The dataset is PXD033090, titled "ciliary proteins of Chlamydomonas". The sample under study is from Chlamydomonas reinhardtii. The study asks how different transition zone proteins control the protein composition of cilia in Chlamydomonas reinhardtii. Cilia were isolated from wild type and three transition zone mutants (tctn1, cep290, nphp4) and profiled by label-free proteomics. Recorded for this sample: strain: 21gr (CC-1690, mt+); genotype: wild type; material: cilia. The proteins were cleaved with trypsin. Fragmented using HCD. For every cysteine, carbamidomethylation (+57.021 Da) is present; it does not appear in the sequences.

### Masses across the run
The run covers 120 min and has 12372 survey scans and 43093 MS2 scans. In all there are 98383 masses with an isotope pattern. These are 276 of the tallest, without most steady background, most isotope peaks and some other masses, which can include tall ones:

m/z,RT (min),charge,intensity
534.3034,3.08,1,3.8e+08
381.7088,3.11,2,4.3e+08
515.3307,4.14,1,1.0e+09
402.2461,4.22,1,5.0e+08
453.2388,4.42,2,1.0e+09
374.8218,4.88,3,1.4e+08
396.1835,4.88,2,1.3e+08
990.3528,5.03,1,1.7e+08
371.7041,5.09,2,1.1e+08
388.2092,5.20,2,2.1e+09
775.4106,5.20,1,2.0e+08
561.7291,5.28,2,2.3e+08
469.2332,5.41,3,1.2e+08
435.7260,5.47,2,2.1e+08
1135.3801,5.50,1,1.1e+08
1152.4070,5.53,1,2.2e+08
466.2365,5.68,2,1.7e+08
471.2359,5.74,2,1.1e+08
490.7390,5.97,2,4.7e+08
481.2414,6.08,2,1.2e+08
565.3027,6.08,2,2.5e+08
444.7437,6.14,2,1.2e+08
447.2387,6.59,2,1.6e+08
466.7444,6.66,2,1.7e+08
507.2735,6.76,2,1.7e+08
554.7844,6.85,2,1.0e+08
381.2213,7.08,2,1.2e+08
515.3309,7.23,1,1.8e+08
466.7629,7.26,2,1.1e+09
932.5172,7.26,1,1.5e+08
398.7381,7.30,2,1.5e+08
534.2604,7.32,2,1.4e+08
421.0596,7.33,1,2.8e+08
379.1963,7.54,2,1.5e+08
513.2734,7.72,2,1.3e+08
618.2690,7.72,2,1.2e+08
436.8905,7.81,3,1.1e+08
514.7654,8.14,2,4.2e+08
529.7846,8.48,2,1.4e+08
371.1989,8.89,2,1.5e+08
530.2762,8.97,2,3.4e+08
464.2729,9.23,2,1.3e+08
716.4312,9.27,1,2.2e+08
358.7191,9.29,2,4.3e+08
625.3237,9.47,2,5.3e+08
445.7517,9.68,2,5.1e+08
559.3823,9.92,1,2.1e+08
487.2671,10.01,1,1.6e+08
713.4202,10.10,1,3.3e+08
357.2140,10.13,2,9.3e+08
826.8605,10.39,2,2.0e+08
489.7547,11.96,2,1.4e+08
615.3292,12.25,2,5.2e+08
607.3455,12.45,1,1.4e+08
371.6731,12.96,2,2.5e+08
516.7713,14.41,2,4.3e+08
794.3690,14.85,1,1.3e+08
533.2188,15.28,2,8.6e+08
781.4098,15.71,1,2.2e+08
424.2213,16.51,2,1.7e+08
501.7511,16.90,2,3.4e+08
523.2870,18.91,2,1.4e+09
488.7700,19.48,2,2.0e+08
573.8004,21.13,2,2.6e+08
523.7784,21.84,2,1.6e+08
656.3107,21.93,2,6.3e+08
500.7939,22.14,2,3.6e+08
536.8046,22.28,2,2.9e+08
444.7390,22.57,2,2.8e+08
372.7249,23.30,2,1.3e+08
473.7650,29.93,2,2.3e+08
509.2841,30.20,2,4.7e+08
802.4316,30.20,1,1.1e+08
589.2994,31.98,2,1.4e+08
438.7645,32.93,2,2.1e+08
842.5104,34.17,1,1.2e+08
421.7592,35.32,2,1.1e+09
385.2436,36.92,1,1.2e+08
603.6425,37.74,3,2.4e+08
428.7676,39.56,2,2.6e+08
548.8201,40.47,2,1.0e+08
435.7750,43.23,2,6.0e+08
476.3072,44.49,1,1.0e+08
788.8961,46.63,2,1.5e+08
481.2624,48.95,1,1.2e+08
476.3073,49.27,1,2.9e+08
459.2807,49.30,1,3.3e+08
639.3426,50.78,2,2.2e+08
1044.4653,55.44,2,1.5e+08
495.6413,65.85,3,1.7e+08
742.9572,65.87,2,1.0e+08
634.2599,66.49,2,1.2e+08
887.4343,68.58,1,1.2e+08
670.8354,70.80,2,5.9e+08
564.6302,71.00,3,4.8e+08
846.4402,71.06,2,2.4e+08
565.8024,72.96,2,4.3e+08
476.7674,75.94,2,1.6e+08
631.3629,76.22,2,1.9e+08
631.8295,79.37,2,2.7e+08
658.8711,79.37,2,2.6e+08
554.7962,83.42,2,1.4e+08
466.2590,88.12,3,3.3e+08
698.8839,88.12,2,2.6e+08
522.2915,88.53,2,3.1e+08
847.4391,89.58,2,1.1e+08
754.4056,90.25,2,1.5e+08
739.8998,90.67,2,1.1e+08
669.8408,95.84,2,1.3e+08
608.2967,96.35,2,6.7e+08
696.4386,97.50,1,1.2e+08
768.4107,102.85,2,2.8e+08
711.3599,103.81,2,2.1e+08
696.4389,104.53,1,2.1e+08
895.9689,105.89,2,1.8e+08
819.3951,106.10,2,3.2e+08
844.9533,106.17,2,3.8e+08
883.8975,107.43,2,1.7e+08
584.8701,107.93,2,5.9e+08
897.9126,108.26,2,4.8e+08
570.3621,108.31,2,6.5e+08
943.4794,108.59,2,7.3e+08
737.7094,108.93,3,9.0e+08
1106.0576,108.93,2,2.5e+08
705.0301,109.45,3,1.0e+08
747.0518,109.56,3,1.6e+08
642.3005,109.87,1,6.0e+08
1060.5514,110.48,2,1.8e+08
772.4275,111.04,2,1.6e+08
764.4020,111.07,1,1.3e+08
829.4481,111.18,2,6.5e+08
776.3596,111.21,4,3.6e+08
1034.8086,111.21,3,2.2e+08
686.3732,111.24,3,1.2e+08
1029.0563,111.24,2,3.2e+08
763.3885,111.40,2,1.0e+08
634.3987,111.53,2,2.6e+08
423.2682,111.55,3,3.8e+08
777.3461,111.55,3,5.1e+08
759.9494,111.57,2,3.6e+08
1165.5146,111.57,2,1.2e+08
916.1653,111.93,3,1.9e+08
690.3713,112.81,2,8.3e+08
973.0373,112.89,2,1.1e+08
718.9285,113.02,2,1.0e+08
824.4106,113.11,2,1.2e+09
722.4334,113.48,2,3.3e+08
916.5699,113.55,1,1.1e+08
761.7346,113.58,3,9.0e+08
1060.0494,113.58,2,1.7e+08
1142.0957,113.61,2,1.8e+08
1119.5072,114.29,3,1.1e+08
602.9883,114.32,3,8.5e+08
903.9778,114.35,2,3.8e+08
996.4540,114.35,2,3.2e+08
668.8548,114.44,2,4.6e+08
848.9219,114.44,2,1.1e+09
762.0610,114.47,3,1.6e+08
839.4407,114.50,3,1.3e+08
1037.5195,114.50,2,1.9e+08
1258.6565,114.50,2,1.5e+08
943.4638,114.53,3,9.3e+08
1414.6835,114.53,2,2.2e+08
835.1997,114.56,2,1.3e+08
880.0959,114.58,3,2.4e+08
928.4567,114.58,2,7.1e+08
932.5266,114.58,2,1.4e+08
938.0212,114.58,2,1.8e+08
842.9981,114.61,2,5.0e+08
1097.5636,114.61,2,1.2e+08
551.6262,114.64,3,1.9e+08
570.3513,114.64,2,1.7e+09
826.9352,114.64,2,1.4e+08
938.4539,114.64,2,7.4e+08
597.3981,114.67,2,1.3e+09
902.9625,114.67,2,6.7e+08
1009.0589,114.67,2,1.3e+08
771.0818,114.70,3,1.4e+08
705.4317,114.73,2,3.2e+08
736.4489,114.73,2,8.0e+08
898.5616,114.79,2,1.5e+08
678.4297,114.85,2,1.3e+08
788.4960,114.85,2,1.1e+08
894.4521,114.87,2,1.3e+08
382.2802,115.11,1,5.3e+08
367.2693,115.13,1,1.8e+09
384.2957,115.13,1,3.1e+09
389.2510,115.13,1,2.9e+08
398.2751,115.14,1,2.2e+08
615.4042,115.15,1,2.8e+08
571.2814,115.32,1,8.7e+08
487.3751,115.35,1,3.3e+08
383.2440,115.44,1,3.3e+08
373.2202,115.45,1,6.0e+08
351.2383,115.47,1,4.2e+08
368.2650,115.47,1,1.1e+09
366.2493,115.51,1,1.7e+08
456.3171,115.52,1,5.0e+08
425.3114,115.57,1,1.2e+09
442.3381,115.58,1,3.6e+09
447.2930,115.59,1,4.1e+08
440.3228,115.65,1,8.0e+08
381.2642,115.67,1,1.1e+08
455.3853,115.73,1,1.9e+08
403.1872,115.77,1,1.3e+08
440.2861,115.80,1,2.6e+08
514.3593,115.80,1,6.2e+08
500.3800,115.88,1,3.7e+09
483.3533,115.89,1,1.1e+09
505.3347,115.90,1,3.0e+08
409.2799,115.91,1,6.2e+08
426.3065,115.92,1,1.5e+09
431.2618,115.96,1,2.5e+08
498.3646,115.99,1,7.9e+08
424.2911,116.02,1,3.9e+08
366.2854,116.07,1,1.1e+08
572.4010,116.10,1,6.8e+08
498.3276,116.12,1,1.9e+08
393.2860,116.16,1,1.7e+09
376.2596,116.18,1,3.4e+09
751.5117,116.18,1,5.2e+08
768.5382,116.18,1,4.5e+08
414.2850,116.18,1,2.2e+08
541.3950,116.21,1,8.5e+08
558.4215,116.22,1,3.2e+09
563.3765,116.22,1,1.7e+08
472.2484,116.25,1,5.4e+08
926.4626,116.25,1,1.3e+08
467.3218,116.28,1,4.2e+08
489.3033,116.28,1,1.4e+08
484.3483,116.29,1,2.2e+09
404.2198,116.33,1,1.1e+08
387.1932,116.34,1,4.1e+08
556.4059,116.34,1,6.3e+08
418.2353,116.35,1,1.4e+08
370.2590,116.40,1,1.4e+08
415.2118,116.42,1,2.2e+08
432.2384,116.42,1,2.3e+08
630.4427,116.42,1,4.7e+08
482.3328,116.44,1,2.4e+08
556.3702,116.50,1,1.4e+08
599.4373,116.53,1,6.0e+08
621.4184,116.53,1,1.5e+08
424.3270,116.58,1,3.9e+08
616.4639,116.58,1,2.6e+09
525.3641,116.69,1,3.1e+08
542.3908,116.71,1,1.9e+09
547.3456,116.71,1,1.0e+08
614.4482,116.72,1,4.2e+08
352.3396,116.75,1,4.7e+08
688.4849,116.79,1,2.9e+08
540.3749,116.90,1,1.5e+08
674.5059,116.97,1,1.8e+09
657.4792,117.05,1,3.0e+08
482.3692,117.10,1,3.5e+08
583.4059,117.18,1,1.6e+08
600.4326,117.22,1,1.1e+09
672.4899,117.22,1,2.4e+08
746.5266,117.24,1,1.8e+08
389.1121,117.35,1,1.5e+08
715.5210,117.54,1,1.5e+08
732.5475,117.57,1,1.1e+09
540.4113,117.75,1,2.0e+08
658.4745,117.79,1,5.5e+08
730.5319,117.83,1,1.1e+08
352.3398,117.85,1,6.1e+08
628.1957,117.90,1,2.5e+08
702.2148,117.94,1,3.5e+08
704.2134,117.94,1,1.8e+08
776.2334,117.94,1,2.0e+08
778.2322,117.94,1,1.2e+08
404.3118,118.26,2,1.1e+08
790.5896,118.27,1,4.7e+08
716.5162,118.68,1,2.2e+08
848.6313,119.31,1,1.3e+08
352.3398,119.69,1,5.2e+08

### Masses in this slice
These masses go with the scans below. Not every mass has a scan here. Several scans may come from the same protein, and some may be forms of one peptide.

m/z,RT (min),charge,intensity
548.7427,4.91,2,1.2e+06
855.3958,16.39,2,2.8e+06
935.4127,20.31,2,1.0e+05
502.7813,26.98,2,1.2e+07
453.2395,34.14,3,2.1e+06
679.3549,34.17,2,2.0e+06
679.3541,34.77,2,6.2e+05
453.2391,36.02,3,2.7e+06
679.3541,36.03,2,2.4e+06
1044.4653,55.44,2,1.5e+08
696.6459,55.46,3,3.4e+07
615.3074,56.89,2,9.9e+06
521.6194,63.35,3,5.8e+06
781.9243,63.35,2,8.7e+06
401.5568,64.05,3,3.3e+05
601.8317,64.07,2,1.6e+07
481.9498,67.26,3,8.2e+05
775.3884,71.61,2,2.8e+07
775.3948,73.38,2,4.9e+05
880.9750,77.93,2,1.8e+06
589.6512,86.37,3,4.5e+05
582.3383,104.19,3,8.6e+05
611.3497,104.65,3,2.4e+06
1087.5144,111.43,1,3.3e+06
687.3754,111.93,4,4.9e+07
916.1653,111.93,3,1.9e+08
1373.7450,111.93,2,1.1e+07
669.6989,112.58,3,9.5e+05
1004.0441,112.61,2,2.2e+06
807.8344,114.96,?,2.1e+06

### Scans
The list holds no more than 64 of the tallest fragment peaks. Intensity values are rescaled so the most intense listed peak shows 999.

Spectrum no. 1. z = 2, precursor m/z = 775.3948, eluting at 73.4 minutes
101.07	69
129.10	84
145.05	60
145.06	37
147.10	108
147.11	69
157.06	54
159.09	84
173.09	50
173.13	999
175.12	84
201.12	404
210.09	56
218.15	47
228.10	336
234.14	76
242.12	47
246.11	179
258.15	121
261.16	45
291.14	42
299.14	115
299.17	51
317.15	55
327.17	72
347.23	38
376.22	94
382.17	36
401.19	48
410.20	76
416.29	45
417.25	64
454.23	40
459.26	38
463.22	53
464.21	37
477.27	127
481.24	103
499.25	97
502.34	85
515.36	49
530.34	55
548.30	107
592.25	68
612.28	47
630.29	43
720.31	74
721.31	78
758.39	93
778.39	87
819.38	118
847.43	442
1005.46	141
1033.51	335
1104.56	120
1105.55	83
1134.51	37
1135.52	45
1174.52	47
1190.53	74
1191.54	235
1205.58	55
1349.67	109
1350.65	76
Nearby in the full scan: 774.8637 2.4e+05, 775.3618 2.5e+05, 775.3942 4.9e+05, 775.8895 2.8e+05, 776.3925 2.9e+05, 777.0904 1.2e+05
Peptide: TVGSTAWAPMATGTAK (90%)
Fragment matches: 129.10 y1-H2O | 145.06 int. GS | 147.11 y1 | 159.09 imm(W) | 173.09 int. TA | 173.13 a2 | 201.12 b2 | 218.15 y2 | 228.10 int. GST-H2O | 246.11 int. GST | 258.15 b3 | 317.15 int. GSTA | 327.17 b4-H2O | 376.22 y4 | 401.19 int. PMAT | 459.26 y5-H2O | 477.27 y5 | 499.25 b6-H2O | 548.30 y6 | 758.39 y8-H2O | 847.43 y9 | 1033.51 y10 | 1104.56 y11 | 1205.58 y12

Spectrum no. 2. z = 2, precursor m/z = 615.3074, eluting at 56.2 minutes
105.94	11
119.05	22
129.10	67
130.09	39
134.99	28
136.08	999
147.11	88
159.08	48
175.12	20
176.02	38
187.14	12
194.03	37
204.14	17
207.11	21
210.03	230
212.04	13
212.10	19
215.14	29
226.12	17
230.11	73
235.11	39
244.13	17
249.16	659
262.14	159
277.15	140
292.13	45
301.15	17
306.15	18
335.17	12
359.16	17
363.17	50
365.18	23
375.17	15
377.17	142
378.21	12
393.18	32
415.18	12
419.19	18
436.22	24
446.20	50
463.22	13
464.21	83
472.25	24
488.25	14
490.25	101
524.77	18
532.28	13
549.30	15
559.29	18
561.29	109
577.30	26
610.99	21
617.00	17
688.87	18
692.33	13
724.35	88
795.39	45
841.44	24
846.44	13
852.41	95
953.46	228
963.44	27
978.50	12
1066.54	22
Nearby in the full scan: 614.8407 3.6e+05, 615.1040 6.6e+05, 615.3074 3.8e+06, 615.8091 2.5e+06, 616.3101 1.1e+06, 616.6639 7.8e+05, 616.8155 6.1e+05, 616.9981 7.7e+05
Peptide: YLTGAYAIDDK (99%)
Fragment matches: 129.10 y1-H2O | 130.09 y1-NH3 | 136.08 imm(Y) | 147.11 y1 | 159.08 int. TG | 187.14 int. LT-CO | 207.11 int. AY-CO | 212.10 int. TGA-H2O | 215.14 int. LT | 230.11 int. TGA | 235.11 int. AY | 244.13 y2-H2O | 249.16 a2 | 262.14 y2 | 277.15 b2 | 292.13 int. GAY | 306.15 int. AYA | 359.16 y3-H2O | 363.17 int. GAYA | 377.17 y3 | 378.21 b3 | 393.18 int. TGAY | 415.18 int. AIDD | 463.22 int. YAID | 488.25 b5-H2O | 490.25 y4 | 524.77 y10-H2O²⁺ | 561.29 y5 | 724.35 y6 | 795.39 y7 | 852.41 y8 | 953.46 y9 | 1066.54 y10

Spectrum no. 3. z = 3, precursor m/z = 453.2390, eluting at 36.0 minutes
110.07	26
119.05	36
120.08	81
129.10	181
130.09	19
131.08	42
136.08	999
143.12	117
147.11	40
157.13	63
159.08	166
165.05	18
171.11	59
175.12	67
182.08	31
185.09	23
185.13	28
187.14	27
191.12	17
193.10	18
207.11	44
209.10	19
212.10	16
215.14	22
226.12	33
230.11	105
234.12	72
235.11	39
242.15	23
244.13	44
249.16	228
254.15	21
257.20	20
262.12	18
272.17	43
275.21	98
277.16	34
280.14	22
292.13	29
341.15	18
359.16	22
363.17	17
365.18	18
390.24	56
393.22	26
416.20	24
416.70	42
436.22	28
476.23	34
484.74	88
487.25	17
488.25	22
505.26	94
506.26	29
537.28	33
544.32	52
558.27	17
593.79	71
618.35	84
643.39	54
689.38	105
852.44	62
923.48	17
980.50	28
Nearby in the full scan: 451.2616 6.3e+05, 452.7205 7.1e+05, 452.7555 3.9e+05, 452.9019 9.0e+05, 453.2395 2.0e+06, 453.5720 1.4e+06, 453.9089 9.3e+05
Against scan 2, the neutral mass is about 128.09 Da heavier. The peaks in common include that scan's b2 and y1. Moved by the same mass: scan 2's y2 to 390.24 (y3 here), y3 to 505.26 (y4 here), y4 to 618.35 (y5 here), y5 to 689.38 (y6 here), y6 to 852.44 (y7 here).
Peptide: YLTGAYAIDDKK (99%)
Fragment matches: 129.10 y1-H2O | 130.09 y1-NH3 | 131.08 int. TG-CO | 136.08 imm(Y) | 147.11 y1 | 157.13 int. AI-CO | 159.08 int. TG | 185.13 int. AI | 187.14 int. LT-CO | 207.11 int. AY-CO | 212.10 int. TGA-H2O | 215.14 int. LT | 230.11 int. TGA | 235.11 int. AY | 244.13 y4-H2O²⁺ | 249.16 a2 | 257.20 y2-H2O | 275.21 y2 | 277.16 b2 | 292.13 int. GAY | 359.16 int. DDK | 363.17 int. GAYA | 390.24 y3 | 487.25 y4-H2O | 488.25 b5-H2O | 505.26 y4 | 506.26 b5 | 618.35 y5 | 689.38 y6 | 852.44 y7 | 923.48 y8 | 980.50 y9

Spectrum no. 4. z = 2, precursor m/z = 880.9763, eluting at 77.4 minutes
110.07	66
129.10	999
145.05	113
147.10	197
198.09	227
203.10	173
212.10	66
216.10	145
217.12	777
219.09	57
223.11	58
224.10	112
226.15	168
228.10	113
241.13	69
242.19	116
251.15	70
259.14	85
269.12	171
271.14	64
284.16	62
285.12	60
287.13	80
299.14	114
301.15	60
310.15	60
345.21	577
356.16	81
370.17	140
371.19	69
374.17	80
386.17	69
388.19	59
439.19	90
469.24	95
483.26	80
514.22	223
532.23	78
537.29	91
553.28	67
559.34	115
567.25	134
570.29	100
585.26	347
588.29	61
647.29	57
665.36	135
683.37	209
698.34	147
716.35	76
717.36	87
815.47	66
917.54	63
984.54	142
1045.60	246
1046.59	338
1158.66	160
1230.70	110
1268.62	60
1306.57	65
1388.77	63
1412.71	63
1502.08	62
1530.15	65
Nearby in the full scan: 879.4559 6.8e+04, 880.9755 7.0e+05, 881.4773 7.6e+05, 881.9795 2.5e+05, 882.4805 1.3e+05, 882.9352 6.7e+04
Peptide: AGSASGTAIGAASTVTIKPT (99%)
Fragment matches: 198.09 b3-H2O | 216.10 b3 | 217.12 y2 | 259.14 a4 | 269.12 b4-H2O | 287.13 b4 | 345.21 y3 | 356.16 b5-H2O | 374.17 b5 | 514.22 b7-H2O | 532.23 b7 | 559.34 y5 | 585.26 b8-H2O | 698.34 b9-H2O | 716.35 b9 | 917.54 y9 | 1045.60 y11 | 1158.66 y12

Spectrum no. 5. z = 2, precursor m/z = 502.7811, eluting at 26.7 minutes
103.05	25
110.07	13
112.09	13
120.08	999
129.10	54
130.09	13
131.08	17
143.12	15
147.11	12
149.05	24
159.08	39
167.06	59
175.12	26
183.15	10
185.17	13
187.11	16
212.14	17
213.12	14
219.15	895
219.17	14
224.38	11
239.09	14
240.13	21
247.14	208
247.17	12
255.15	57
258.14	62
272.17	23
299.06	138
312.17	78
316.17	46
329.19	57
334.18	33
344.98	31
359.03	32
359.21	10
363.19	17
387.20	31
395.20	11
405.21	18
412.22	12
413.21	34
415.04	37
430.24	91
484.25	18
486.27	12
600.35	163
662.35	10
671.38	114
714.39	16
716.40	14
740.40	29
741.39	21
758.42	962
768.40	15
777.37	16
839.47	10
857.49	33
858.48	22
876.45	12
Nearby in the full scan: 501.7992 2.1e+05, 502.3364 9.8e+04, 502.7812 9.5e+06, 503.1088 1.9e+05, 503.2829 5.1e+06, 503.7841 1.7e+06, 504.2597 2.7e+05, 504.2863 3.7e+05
Peptide: FVSAVATGPR (99%)
Fragment matches: 112.09 imm(R-NH3) | 120.08 imm(F) | 131.08 int. SA-CO | 159.08 int. SA | 175.12 y1 | 187.11 int. VS | 219.15 a2 | 240.13 int. VSA-H2O | 247.14 b2 | 255.15 y2-NH3 | 258.14 int. VSA | 272.17 y2 | 312.17 y3-NH3 | 316.17 b3-H2O | 329.19 y3 | 334.18 b3 | 387.20 b4-H2O | 405.21 b4 | 413.21 y4-NH3 | 430.24 y4 | 484.25 y5-NH3 | 486.27 b5-H2O | 600.35 y6 | 671.38 y7 | 740.40 y8-H2O | 741.39 y8-NH3 | 758.42 y8 | 839.47 y9-H2O | 857.49 y9

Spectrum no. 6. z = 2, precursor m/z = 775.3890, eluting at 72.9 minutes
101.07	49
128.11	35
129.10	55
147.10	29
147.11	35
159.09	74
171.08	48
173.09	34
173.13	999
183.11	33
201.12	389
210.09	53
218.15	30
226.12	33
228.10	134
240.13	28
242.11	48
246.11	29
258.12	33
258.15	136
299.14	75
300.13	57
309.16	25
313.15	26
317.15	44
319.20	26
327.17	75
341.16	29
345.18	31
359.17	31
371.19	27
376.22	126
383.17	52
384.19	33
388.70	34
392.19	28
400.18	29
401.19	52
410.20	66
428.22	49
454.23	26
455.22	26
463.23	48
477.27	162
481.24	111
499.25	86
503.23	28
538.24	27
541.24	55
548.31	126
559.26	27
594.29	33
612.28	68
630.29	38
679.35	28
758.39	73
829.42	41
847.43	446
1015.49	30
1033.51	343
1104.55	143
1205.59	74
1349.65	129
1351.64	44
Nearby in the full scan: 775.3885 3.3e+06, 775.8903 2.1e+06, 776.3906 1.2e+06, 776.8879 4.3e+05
The same precursor as scan 1. Shared peaks include that scan's y2, y4, y5, y6, y9, y10, y11 and y12.
Peptide: TVGSTAWAPMATGTAK (99%)
Fragment matches: 129.10 y1-H2O | 147.11 y1 | 159.09 imm(W) | 173.09 int. TA | 173.13 a2 | 183.11 b2-H2O | 201.12 b2 | 218.15 y2 | 228.10 int. GST-H2O | 240.13 b3-H2O | 246.11 int. GST | 258.12 int. AW | 258.15 b3 | 317.15 int. GSTA | 319.20 y3 | 327.17 b4-H2O | 341.16 int. TAW-H2O | 345.18 b4 | 359.17 int. TAW | 376.22 y4 | 388.70 y8²⁺ | 401.19 int. PMAT | 428.22 b5-H2O | 477.27 y5 | 499.25 b6-H2O | 548.31 y6 | 559.26 int. PMATGT | 594.29 y12-H2O²⁺ | 679.35 y7 | 758.39 y8-H2O | 829.42 y9-H2O | 847.43 y9 | 1033.51 y10 | 1104.55 y11 | 1205.59 y12 | 1349.65 y14

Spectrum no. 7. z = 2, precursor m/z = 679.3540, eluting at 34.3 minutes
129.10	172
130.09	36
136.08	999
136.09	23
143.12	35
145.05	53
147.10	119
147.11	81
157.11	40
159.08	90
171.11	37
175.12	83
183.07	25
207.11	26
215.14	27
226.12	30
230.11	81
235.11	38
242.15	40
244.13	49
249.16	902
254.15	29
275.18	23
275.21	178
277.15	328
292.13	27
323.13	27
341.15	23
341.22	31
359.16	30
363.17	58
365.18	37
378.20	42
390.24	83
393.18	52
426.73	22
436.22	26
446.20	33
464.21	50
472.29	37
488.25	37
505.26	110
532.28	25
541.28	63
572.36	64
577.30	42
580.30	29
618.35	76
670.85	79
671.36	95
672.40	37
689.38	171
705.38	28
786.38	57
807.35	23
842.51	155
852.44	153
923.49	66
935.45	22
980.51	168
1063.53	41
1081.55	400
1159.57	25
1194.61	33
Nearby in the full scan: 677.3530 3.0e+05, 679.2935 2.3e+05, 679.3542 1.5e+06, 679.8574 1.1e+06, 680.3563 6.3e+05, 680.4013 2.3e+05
The same neutral mass as scan 3, at another charge, but 2 min earlier. The peaks in common include scan 3's y2, y3, y4, y5, y6, y7, y8 and y9.
Peptide: YLTGAYAIDDKK (99%)
Fragment matches: 129.10 y1-H2O | 130.09 y1-NH3 | 136.08 imm(Y) | 147.11 y1 | 159.08 int. TG | 207.11 int. AY-CO | 215.14 int. LT | 230.11 int. TGA | 235.11 int. AY | 244.13 int. DK | 249.16 a2 | 275.21 y2 | 277.15 b2 | 292.13 int. GAY | 359.16 int. DDK | 378.20 b3 | 390.24 y3 | 393.18 int. TGAY | 426.73 y7²⁺ | 488.25 b5-H2O | 505.26 y4 | 532.28 y10-H2O²⁺ | 541.28 y10²⁺ | 618.35 y5 | 689.38 y6 | 852.44 y7 | 923.49 y8 | 980.51 y9 | 1063.53 y10-H2O | 1081.55 y10

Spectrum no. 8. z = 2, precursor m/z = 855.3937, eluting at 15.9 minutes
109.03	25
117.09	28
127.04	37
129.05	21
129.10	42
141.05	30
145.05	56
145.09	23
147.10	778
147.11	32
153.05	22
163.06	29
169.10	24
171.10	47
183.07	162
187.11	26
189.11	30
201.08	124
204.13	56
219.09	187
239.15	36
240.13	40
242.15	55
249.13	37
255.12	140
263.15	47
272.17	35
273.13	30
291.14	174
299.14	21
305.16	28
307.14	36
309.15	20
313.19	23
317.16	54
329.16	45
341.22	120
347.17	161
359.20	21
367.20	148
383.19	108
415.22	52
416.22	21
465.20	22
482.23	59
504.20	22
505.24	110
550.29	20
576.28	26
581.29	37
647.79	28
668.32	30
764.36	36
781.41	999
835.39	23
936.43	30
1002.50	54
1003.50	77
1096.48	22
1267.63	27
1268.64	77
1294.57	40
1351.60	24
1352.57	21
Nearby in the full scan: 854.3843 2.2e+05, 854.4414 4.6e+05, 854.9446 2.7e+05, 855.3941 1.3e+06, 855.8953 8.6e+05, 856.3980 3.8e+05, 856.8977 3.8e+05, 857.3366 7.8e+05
Peptide: VSATGPTCTASTAPTCK (90%)
Fragment matches: 129.10 y1-H2O | 147.11 y1 | 169.10 b2-H2O | 187.11 b2 | 240.13 b3-H2O | 307.14 y2 | 416.22 b5 | 505.24 y4 | 576.28 y5 | 647.79 y12²⁺ | 764.36 y7 | 835.39 y8 | 936.43 y9 | 1096.48 y10 | 1294.57 y12 | 1351.60 y13

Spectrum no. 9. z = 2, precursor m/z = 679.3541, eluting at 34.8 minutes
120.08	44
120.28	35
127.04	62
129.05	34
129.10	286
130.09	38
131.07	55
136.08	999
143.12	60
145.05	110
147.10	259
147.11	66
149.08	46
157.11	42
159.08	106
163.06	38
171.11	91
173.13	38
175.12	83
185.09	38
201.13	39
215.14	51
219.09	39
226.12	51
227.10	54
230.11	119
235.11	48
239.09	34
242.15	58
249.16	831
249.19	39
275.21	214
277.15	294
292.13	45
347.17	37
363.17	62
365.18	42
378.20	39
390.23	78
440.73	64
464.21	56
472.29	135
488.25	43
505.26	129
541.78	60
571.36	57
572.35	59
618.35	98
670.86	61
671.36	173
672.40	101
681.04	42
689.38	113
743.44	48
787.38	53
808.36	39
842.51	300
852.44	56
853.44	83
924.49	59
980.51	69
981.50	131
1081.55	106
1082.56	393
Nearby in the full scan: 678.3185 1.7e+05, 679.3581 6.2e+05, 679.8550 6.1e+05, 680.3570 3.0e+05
Same precursor as scan 7. Shared peaks include scan 7's y2, y3, y4, y5, y6, y7, y9 and y10.
Peptide: YLTGAYAIDDKK (99%)
Fragment matches: 129.10 y1-H2O | 130.09 y1-NH3 | 136.08 imm(Y) | 147.11 y1 | 159.08 int. TG | 215.14 int. LT | 230.11 int. TGA | 235.11 int. AY | 249.16 a2 | 275.21 y2 | 277.15 b2 | 292.13 int. GAY | 363.17 int. GAYA | 378.20 b3 | 390.23 y3 | 488.25 b5-H2O | 505.26 y4 | 618.35 y5 | 689.38 y6 | 852.44 y7 | 853.44 b8 | 980.51 y9 | 1081.55 y10

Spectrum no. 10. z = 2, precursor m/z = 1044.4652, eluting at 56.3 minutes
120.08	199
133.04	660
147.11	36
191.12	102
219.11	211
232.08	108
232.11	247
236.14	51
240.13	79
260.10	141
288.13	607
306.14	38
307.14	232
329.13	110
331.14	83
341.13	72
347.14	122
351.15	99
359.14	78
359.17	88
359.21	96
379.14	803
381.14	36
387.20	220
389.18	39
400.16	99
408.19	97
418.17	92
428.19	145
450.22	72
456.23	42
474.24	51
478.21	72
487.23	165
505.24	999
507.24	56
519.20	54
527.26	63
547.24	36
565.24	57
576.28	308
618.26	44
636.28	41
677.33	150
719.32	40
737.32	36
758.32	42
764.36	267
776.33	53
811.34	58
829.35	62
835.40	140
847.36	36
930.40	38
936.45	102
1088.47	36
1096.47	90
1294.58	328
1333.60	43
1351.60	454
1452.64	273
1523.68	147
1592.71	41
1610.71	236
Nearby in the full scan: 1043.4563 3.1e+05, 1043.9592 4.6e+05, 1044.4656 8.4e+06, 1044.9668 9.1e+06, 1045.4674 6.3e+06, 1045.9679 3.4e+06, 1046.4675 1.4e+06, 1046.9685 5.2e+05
Relative to scan 8, this peptide measures about 378.14 Da heavier. Shared peaks include that scan's y4, y5, y7, y8, y9, y10, y12 and y13. Shifted by that mass: scan 8's b2 to 565.24 (b5 here).
Peptide: FACVSATGPTCTASTAPTCK (99%)
Fragment matches: 120.08 imm(F) | 133.04 imm(C(cam)) | 147.11 y1 | 191.12 a2 | 219.11 b2 | 232.08 int. AC | 232.11 int. CV-CO | 260.10 int. CV | 307.14 y2 | 329.13 int. CVS-H2O | 331.14 int. ACV | 341.13 int. PTC-H2O | 347.14 int. CVS | 351.15 a3 | 359.14 int. PTC | 379.14 b3 | 408.19 y3 | 418.17 int. ACVS | 450.22 a4 | 478.21 b4 | 487.23 y4-H2O | 505.24 y4 | 547.24 b5-H2O | 565.24 b5 | 576.28 y5 | 618.26 int. PTCTAS | 636.28 b6 | 677.33 y6 | 719.32 b7-H2O | 737.32 b7 | 764.36 y7 | 776.33 b8-H2O | 835.40 y8 | 936.45 y9 | 1096.47 y10 | 1294.58 y12 | 1333.60 y13-H2O | 1351.60 y13 | 1452.64 y14 | 1523.68 y15 | 1592.71 y16-H2O | 1610.71 y16

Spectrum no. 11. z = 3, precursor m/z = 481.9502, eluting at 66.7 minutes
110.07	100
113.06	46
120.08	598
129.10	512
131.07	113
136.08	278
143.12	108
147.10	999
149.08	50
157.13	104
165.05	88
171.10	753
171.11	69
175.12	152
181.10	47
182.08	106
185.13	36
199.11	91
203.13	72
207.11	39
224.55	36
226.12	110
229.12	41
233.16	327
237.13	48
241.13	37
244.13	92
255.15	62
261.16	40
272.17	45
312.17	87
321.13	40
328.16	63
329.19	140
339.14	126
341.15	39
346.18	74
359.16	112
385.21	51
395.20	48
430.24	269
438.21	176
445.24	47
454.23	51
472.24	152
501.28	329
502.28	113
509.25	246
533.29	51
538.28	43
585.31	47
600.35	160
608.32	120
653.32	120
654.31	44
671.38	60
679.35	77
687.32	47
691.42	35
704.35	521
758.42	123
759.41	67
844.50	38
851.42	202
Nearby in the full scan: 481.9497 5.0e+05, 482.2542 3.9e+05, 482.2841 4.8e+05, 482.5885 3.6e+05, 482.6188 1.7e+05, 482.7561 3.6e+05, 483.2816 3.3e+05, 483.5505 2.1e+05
Relative to scan 5, this peptide measures about 439.28 Da heavier. The peaks in common include scan 5's y1, y2, y3, y4, y6, y7 and y8. Shifted by that mass: scan 5's b4 to 844.50 (b8 here).
Peptide: IKPTFVSAVATGPR (99%)
Fragment matches: 120.08 imm(F) | 175.12 y1 | 207.11 y4-NH3²⁺ | 255.15 y2-NH3 | 272.17 y2 | 312.17 y3-NH3 | 328.16 int. PTF-H2O | 329.19 y3 | 346.18 int. PTF | 430.24 y4 | 445.24 int. PTFV | 501.28 y5 | 600.35 y6 | 671.38 y7 | 758.42 y8 | 844.50 b8

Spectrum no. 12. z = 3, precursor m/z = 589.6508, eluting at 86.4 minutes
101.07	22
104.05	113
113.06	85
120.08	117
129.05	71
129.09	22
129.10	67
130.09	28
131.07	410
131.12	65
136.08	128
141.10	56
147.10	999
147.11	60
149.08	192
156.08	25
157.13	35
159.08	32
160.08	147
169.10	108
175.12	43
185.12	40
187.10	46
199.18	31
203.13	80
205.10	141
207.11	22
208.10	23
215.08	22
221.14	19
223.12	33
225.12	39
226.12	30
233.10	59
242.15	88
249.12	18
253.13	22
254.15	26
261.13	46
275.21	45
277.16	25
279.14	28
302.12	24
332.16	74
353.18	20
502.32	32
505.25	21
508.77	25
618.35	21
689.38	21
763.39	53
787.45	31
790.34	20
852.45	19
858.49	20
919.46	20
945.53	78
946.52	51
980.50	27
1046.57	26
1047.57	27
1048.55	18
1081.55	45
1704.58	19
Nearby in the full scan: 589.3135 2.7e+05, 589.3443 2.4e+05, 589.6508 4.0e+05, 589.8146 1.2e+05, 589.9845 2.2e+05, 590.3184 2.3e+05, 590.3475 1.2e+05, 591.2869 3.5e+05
Relative to scan 3, the neutral mass is about 409.24 Da heavier. Recurring here: that scan's y1, y2, y4, y5, y6, y7 and y9.
Peptide: IQPAYLTGAYAIDDKK (90%)
Fragment matches: 101.07 imm(Q) | 129.10 y1-H2O | 130.09 y1-NH3 | 136.08 imm(Y) | 147.11 y1 | 225.12 b2-NH3 | 242.15 b2 | 253.13 y4²⁺ | 275.21 y2 | 505.25 y4 | 618.35 y5 | 689.38 y6 | 763.39 y14²⁺ | 852.45 y7 | 980.50 y9 | 1081.55 y10

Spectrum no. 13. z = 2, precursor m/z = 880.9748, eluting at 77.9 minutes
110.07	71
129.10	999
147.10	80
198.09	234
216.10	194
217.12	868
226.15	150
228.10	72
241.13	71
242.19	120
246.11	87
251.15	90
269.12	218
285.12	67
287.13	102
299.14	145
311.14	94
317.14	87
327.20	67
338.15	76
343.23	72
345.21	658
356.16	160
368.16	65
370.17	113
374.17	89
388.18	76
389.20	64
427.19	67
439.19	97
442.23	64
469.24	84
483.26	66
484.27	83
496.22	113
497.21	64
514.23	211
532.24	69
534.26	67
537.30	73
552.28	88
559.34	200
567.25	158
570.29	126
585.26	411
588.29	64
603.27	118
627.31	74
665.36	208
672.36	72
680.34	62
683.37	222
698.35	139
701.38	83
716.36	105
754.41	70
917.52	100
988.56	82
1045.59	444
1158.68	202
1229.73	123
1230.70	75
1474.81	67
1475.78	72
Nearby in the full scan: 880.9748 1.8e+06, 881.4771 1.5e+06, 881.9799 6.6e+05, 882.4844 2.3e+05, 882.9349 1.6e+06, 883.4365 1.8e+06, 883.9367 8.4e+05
Same precursor as scan 4. Shared peaks include scan 4's b7, b9, y2, y3, y5, y9, y11 and y12.
Peptide: AGSASGTAIGAASTVTIKPT (99%)
Fragment matches: 198.09 b3-H2O | 216.10 b3 | 217.12 y2 | 226.15 int. KP | 228.10 int. SAS-H2O | 242.19 int. IK | 246.11 int. SAS | 269.12 b4-H2O | 287.13 b4 | 317.14 int. ASGT | 327.20 y3-H2O | 343.23 int. TIK | 345.21 y3 | 356.16 b5-H2O | 374.17 b5 | 389.20 int. STVT | 514.23 b7-H2O | 532.24 b7 | 559.34 y5 | 585.26 b8-H2O | 603.27 b8 | 698.35 b9-H2O | 716.36 b9 | 917.52 y9 | 988.56 y10 | 1045.59 y11 | 1158.68 y12 | 1474.81 y16

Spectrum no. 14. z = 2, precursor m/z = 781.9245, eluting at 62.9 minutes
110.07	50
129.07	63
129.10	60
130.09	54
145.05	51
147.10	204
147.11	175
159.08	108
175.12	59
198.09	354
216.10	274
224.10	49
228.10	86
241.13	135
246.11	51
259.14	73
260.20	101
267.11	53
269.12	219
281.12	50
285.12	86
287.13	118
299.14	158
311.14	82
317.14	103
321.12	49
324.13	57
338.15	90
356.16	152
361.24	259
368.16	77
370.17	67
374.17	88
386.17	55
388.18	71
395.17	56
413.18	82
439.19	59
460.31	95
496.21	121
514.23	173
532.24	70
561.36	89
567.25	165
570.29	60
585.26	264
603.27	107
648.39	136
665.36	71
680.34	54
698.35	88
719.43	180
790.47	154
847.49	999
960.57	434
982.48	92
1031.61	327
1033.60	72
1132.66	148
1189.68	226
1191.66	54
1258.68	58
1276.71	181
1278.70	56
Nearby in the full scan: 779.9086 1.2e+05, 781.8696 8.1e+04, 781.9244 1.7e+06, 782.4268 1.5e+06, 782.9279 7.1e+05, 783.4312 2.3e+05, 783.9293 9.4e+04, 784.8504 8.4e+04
Against scan 13, the neutral mass is about 198.10 Da lighter. Shared peaks include that scan's b3, b4, b5, b7 and b8. Moved by the same mass: scan 13's y3 to 147.11 (y1 here), y5 to 361.24 (y3 here), y9 to 719.43 (y7 here), y10 to 790.47 (y8 here), y11 to 847.49 (y9 here).
Peptide: AGSASGTAIGAASTVTIK (99%)
Fragment matches: 129.07 b2 | 129.10 y1-H2O | 130.09 y1-NH3 | 147.11 y1 | 159.08 int. SA | 198.09 b3-H2O | 216.10 b3 | 228.10 int. SAS-H2O | 246.11 int. SAS | 259.14 a4 | 260.20 y2 | 269.12 b4-H2O | 287.13 b4 | 317.14 int. ASGT | 356.16 b5-H2O | 361.24 y3 | 374.17 b5 | 413.18 b6-H2O | 460.31 y4 | 514.23 b7-H2O | 532.24 b7 | 561.36 y5 | 585.26 b8-H2O | 603.27 b8 | 648.39 y6 | 698.35 b9-H2O | 719.43 y7 | 790.47 y8 | 847.49 y9 | 960.57 y10 | 1031.61 y11 | 1132.66 y12 | 1189.68 y13 | 1276.71 y14

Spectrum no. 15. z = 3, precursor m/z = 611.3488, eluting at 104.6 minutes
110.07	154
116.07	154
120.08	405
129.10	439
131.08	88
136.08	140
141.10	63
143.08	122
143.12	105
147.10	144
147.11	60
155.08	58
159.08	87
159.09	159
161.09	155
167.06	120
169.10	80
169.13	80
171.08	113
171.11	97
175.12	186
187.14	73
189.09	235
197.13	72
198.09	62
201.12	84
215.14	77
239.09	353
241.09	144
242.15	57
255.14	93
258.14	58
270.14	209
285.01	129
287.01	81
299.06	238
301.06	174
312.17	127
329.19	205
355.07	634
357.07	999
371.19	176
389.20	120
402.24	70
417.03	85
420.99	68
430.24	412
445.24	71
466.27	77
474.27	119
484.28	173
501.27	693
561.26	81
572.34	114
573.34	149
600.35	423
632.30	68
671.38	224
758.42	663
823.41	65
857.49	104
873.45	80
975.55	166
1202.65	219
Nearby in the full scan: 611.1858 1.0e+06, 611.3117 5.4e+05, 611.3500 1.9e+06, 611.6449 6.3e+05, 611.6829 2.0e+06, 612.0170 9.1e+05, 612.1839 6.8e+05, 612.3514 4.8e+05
Relative to scan 11, the neutral mass is about 388.20 Da heavier. The peaks in common include scan 11's y1, y3, y4, y5, y6, y7 and y8.
Peptide: STVTIKPTFVSAVATGPR (99%)
Fragment matches: 120.08 imm(F) | 131.08 int. SA-CO | 143.12 int. AV-CO | 155.08 int. GP | 159.08 int. SA | 161.09 a2 | 171.08 b2-H2O | 171.11 int. AV | 175.12 y1 | 187.14 int. TI-CO | 189.09 b2 | 197.13 int. TI-H2O | 201.12 int. TV | 215.14 int. TI | 242.15 int. AVA | 255.14 y2-NH3 | 258.14 int. VSA | 270.14 b3-H2O | 312.17 y3-NH3 | 329.19 y3 | 371.19 b4-H2O | 389.20 b4 | 430.24 y4 | 445.24 int. PTFV | 474.27 int. KPTF | 484.28 b5-H2O | 501.27 y5 | 600.35 y6 | 671.38 y7 | 758.42 y8 | 857.49 y9 | 975.55 b9 | 1202.65 y12

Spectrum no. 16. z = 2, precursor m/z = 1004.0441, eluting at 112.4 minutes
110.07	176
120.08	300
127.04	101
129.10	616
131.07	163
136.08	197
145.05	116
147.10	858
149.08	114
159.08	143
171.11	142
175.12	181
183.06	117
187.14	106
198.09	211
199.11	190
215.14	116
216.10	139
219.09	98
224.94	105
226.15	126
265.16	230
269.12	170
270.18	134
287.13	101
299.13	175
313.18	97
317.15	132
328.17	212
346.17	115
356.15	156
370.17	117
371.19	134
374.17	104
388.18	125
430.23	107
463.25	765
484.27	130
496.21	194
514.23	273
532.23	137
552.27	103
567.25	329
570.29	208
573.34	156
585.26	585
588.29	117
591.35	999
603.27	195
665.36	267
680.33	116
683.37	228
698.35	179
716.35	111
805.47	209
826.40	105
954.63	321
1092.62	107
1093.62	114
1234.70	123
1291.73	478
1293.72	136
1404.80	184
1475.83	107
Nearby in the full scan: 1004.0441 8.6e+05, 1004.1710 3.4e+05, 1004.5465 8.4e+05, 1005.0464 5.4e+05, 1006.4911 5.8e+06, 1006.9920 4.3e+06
Against scan 4, this peptide measures about 246.14 Da heavier. The peaks in common include scan 4's b3, b4, b5, b7 and b9. Shifted by that mass: scan 4's y2 to 463.25 (y4 here), y3 to 591.35 (y5 here), y5 to 805.47 (y7 here), y11 to 1291.73 (y13 here), y12 to 1404.80 (y14 here).
Peptide: AGSASGTAIGAASTVTIKPTFV (99%)
Fragment matches: 120.08 imm(F) | 159.08 int. SA | 171.11 int. IG | 187.14 int. TI-CO | 198.09 b3-H2O | 199.11 int. PT | 215.14 int. TI | 216.10 b3 | 226.15 int. KP | 265.16 y2 | 269.12 b4-H2O | 287.13 b4 | 313.18 int. AIGA | 317.15 int. ASGT | 328.17 int. PTF-H2O | 346.17 int. PTF | 356.15 b5-H2O | 374.17 b5 | 463.25 y4 | 514.23 b7-H2O | 532.23 b7 | 573.34 y5-H2O | 585.26 b8-H2O | 591.35 y5 | 603.27 b8 | 698.35 b9-H2O | 716.35 b9 | 805.47 y7 | 826.40 b11-H2O | 1092.62 y10 | 1093.62 y10 13C | 1234.70 y12 | 1291.73 y13 | 1404.80 y14 | 1475.83 y15

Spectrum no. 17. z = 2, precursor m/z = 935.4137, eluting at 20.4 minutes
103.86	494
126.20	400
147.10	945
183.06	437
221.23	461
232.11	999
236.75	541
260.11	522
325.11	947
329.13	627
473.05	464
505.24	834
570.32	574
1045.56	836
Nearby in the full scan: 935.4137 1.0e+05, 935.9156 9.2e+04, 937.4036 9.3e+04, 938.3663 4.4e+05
Peptide: CVSATGPTCTASTAPTCK (60%)
Fragment matches: 232.11 a2 | 260.11 b2 | 329.13 b3-H2O | 505.24 y4

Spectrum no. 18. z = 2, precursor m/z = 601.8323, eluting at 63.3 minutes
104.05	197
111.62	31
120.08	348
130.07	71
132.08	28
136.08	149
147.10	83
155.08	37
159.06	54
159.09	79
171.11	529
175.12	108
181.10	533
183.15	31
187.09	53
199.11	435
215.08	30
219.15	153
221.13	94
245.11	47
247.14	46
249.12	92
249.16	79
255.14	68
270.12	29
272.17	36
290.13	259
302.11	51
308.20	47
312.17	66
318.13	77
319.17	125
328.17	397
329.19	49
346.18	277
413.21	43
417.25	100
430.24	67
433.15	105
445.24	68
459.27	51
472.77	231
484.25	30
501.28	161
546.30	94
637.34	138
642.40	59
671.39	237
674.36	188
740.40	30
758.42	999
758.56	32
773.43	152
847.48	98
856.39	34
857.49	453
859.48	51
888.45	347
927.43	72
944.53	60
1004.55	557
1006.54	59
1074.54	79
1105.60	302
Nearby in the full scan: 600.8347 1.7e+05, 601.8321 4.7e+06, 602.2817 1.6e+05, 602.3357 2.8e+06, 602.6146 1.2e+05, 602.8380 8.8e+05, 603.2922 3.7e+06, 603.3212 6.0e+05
Compared with scan 5, this peptide measures about 198.10 Da heavier. Shared peaks include that scan's y1, y2, y3, y4, y7, y8 and y9. Moved by the same mass: scan 5's b2 to 445.24 (b4 here).
Peptide: PTFVSAVATGPR (99%)
Fragment matches: 120.08 imm(F) | 155.08 int. GP | 171.11 a2 | 175.12 y1 | 181.10 b2-H2O | 199.11 b2 | 219.15 int. FV-CO | 221.13 int. TF-CO | 247.14 int. FV | 249.12 int. TF | 255.14 y2-NH3 | 272.17 y2 | 312.17 y3-NH3 | 328.17 b3-H2O | 329.19 y3 | 346.18 b3 | 413.21 y4-NH3 | 417.25 a4 | 430.24 y4 | 445.24 b4 | 484.25 y5-NH3 | 501.28 y5 | 671.39 y7 | 740.40 y8-H2O | 758.42 y8 | 857.49 y9 | 1004.55 y10 | 1105.60 y11

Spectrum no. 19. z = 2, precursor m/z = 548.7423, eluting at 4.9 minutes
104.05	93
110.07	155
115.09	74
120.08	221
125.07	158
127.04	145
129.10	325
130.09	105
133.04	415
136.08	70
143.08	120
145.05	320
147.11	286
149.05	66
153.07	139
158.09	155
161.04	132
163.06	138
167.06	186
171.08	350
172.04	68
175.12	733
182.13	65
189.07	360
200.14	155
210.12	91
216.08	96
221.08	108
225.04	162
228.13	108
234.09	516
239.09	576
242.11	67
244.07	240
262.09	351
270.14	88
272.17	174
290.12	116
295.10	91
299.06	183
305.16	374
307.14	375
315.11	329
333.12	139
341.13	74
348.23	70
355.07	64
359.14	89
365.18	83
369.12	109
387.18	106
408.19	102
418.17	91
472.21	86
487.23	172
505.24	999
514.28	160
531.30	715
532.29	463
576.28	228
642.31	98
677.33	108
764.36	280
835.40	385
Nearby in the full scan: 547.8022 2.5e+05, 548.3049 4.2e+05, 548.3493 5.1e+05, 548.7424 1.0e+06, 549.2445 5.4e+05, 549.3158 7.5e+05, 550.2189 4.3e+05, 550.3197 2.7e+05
Compared with scan 8, the neutral mass is about 613.30 Da lighter. Shared peaks include that scan's y1, y2, y4, y5, y7 and y8.
Peptide: CTASTAPTCK (99%)
Fragment matches: 129.10 y1-H2O | 130.09 y1-NH3 | 133.04 a1 | 147.11 y1 | 234.09 a2 | 244.07 b2-H2O | 262.09 b2 | 270.14 int. TAP | 290.12 y2-NH3 | 307.14 y2 | 315.11 b3-H2O | 333.12 b3 | 341.13 int. PTC-H2O | 359.14 int. PTC | 408.19 y3 | 487.23 y4-H2O | 505.24 y4 | 576.28 y5 | 677.33 y6 | 764.36 y7 | 835.40 y8

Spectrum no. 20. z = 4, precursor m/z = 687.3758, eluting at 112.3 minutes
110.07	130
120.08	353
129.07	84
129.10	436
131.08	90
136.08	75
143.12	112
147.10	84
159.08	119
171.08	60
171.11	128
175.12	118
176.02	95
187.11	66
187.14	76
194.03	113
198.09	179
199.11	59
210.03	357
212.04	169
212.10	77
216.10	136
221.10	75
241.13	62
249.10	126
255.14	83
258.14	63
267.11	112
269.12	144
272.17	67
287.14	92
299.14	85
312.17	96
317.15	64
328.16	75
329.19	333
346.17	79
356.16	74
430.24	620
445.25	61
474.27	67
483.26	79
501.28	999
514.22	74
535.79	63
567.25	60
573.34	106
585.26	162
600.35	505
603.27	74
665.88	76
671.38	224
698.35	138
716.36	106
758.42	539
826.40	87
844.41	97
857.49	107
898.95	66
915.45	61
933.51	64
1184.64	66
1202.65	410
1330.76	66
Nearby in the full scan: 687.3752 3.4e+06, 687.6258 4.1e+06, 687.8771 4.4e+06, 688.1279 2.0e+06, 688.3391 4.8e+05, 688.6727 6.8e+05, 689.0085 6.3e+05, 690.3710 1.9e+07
Relative to scan 16, the neutral mass is about 739.40 Da heavier. The peaks in common include scan 16's b3, b4, b8 and b9. Moved by the same mass: that scan's y4 to 1202.65 (y12 here), y5 to 1330.76 (y13 here).
Peptide: AGSASGTAIGAASTVTIKPTFVSAVATGPR (99%)
Fragment matches: 120.08 imm(F) | 129.07 b2 | 131.08 int. SA-CO | 143.12 int. IG-CO | 159.08 int. SA | 171.11 int. IG | 175.12 y1 | 187.11 int. VS | 198.09 b3-H2O | 199.11 int. PT | 216.10 b3 | 255.14 y2-NH3 | 258.14 int. VSA | 269.12 b4-H2O | 272.17 y2 | 287.14 b4 | 312.17 y3-NH3 | 317.15 int. ASGT | 328.16 int. PTF-H2O | 329.19 y3 | 346.17 int. PTF | 356.16 b5-H2O | 430.24 y4 | 474.27 int. KPTF | 483.26 y5-H2O | 501.28 y5 | 585.26 b8-H2O | 600.35 y6 | 603.27 b8 | 665.88 y13²⁺ | 671.38 y7 | 698.35 b9-H2O | 716.36 b9 | 758.42 y8 | 826.40 b11-H2O | 844.41 b11 | 857.49 y9 | 915.45 b12 | 1184.64 y12-H2O | 1202.65 y12 | 1330.76 y13

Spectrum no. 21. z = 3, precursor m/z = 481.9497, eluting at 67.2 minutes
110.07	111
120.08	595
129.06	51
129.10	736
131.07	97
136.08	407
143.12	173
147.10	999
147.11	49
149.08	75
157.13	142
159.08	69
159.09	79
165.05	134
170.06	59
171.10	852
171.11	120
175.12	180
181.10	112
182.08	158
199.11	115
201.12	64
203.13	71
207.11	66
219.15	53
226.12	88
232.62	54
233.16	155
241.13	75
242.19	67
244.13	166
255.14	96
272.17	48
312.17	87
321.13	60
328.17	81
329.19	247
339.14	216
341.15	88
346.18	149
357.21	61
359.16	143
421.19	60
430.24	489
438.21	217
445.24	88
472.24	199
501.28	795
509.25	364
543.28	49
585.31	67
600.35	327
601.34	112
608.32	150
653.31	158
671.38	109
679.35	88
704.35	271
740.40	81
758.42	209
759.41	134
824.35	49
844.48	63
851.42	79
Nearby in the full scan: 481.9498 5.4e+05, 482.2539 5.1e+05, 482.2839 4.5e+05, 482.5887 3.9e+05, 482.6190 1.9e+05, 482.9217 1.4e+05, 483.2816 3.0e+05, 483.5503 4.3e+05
The same precursor as scan 11. Shared peaks include scan 11's y1, y2, y3, y4, y5, y6, y7 and y8.
Peptide: IKPTFVSAVATGPR (99%)
Fragment matches: 120.08 imm(F) | 175.12 y1 | 207.11 y4-NH3²⁺ | 242.19 b2 | 255.14 y2-NH3 | 272.17 y2 | 312.17 y3-NH3 | 328.17 int. PTF-H2O | 329.19 y3 | 346.18 int. PTF | 357.21 int. VSAV | 430.24 y4 | 445.24 int. PTFV | 501.28 y5 | 600.35 y6 | 671.38 y7 | 740.40 y8-H2O | 758.42 y8 | 844.48 b8

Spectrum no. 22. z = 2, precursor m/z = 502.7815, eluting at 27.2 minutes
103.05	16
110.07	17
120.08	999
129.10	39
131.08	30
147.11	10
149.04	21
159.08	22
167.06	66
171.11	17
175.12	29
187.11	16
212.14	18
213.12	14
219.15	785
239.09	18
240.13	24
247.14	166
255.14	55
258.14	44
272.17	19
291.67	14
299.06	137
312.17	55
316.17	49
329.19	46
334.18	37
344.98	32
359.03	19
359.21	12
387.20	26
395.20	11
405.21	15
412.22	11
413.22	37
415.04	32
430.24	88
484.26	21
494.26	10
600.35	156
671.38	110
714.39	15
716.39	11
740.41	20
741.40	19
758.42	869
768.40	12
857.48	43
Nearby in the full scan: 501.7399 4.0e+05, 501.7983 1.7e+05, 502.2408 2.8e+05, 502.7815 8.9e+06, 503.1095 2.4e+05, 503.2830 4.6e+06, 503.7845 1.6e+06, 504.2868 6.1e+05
The same precursor as scan 5. Shared peaks include that scan's y1, y2, y3, y4, y6, y7, y8 and y9.
Peptide: FVSAVATGPR (99%)
Fragment matches: 120.08 imm(F) | 131.08 int. SA-CO | 159.08 int. SA | 171.11 int. AV | 175.12 y1 | 187.11 int. VS | 219.15 a2 | 240.13 int. VSA-H2O | 247.14 b2 | 255.14 y2-NH3 | 258.14 int. VSA | 272.17 y2 | 291.67 y6-H2O²⁺ | 312.17 y3-NH3 | 316.17 b3-H2O | 329.19 y3 | 334.18 b3 | 387.20 b4-H2O | 405.21 b4 | 413.22 y4-NH3 | 430.24 y4 | 484.26 y5-NH3 | 494.26 parent-NH3²⁺ | 600.35 y6 | 671.38 y7 | 740.41 y8-H2O | 758.42 y8 | 857.48 y9

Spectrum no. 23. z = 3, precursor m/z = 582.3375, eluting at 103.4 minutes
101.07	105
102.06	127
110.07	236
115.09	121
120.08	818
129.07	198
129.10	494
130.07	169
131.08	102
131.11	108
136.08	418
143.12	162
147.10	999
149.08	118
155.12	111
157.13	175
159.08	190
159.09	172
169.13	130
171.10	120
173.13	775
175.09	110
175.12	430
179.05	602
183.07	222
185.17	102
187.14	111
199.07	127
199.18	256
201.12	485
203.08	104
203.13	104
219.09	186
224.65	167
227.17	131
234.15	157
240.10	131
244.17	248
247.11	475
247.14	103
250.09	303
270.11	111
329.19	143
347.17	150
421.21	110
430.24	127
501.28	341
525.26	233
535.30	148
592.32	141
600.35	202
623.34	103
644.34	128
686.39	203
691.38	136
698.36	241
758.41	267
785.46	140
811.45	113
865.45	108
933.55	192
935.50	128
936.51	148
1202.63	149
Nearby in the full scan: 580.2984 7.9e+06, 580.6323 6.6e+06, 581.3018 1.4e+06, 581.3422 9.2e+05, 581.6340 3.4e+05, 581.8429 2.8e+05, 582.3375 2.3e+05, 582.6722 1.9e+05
Against scan 15, the neutral mass is about 87.03 Da lighter. Recurring here: scan 15's y1, y3, y4, y5, y6, y8 and y12.
Peptide: TVTIKPTFVSAVATGPR (99%)
Fragment matches: 120.08 imm(F) | 173.13 a2 | 175.12 y1 | 201.12 b2 | 329.19 y3 | 430.24 y4 | 501.28 y5 | 600.35 y6 | 758.41 y8 | 1202.63 y12

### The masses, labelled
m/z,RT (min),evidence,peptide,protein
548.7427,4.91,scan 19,CTASTAPTCK,Uncharacterized protein (A0A2K3DCH9)
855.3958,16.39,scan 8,VSATGPTCTASTAPTCK,Uncharacterized protein (A0A2K3DCH9)
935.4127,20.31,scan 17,CVSATGPTCTASTAPTCK (uncertain),"Uncharacterized protein (A0A2K3DCH9), if the peptide is right"
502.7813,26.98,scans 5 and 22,FVSAVATGPR,Uncharacterized protein (A0A2K3DCH9)
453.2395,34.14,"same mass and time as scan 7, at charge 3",YLTGAYAIDDKK,Uncharacterized protein (A0A2K3DCH9)
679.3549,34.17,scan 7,YLTGAYAIDDKK,Uncharacterized protein (A0A2K3DCH9)
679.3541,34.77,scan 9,YLTGAYAIDDKK,Uncharacterized protein (A0A2K3DCH9)
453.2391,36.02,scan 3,YLTGAYAIDDKK,Uncharacterized protein (A0A2K3DCH9)
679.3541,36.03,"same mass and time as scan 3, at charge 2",YLTGAYAIDDKK,Uncharacterized protein (A0A2K3DCH9)
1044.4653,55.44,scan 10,FACVSATGPTCTASTAPTCK,Uncharacterized protein (A0A2K3DCH9)
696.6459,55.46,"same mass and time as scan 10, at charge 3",FACVSATGPTCTASTAPTCK,Uncharacterized protein (A0A2K3DCH9)
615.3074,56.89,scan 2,YLTGAYAIDDK,Uncharacterized protein (A0A2K3DCH9)
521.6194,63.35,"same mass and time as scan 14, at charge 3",AGSASGTAIGAASTVTIK,Uncharacterized protein (A0A2K3DCH9)
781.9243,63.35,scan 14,AGSASGTAIGAASTVTIK,Uncharacterized protein (A0A2K3DCH9)
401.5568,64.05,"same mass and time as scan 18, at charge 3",PTFVSAVATGPR,Uncharacterized protein (A0A2K3DCH9)
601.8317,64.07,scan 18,PTFVSAVATGPR,Uncharacterized protein (A0A2K3DCH9)
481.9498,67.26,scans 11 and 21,IKPTFVSAVATGPR,Uncharacterized protein (A0A2K3DCH9)
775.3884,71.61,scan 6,TVGSTAWAPMATGTAK,Uncharacterized protein (A0A2K3DCH9)
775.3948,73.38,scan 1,TVGSTAWAPMATGTAK,Uncharacterized protein (A0A2K3DCH9)
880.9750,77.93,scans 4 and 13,AGSASGTAIGAASTVTIKPT,Uncharacterized protein (A0A2K3DCH9)
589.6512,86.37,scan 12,IQPAYLTGAYAIDDKK,Uncharacterized protein (A0A2K3DCH9)
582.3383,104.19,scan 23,TVTIKPTFVSAVATGPR,Uncharacterized protein (A0A2K3DCH9)
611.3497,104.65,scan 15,STVTIKPTFVSAVATGPR,Uncharacterized protein (A0A2K3DCH9)
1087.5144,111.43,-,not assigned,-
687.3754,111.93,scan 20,AGSASGTAIGAASTVTIKPTFVSAVATGPR,Uncharacterized protein (A0A2K3DCH9)
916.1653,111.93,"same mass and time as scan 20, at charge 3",AGSASGTAIGAASTVTIKPTFVSAVATGPR,Uncharacterized protein (A0A2K3DCH9)
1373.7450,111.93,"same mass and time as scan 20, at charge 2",AGSASGTAIGAASTVTIKPTFVSAVATGPR,Uncharacterized protein (A0A2K3DCH9)
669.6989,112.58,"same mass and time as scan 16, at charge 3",AGSASGTAIGAASTVTIKPTFV,Uncharacterized protein (A0A2K3DCH9)
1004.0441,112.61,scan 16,AGSASGTAIGAASTVTIKPTFV,Uncharacterized protein (A0A2K3DCH9)
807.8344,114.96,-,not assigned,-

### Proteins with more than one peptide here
- Scans 1, 2, 3, 4, 5, 6, 7, 8, 9, 10, 11, 12, 13, 14, 15, 16, 18, 19, 20, 21, 22 and 23: 16 peptides of Uncharacterized protein (CHLRE_09g392867v5, A0A2K3DCH9). These scans cover residues 1686-1701, 1771-1786, 1878-1907 and 2090-2109 of its 4389 residues. Scan 17 may belong here too.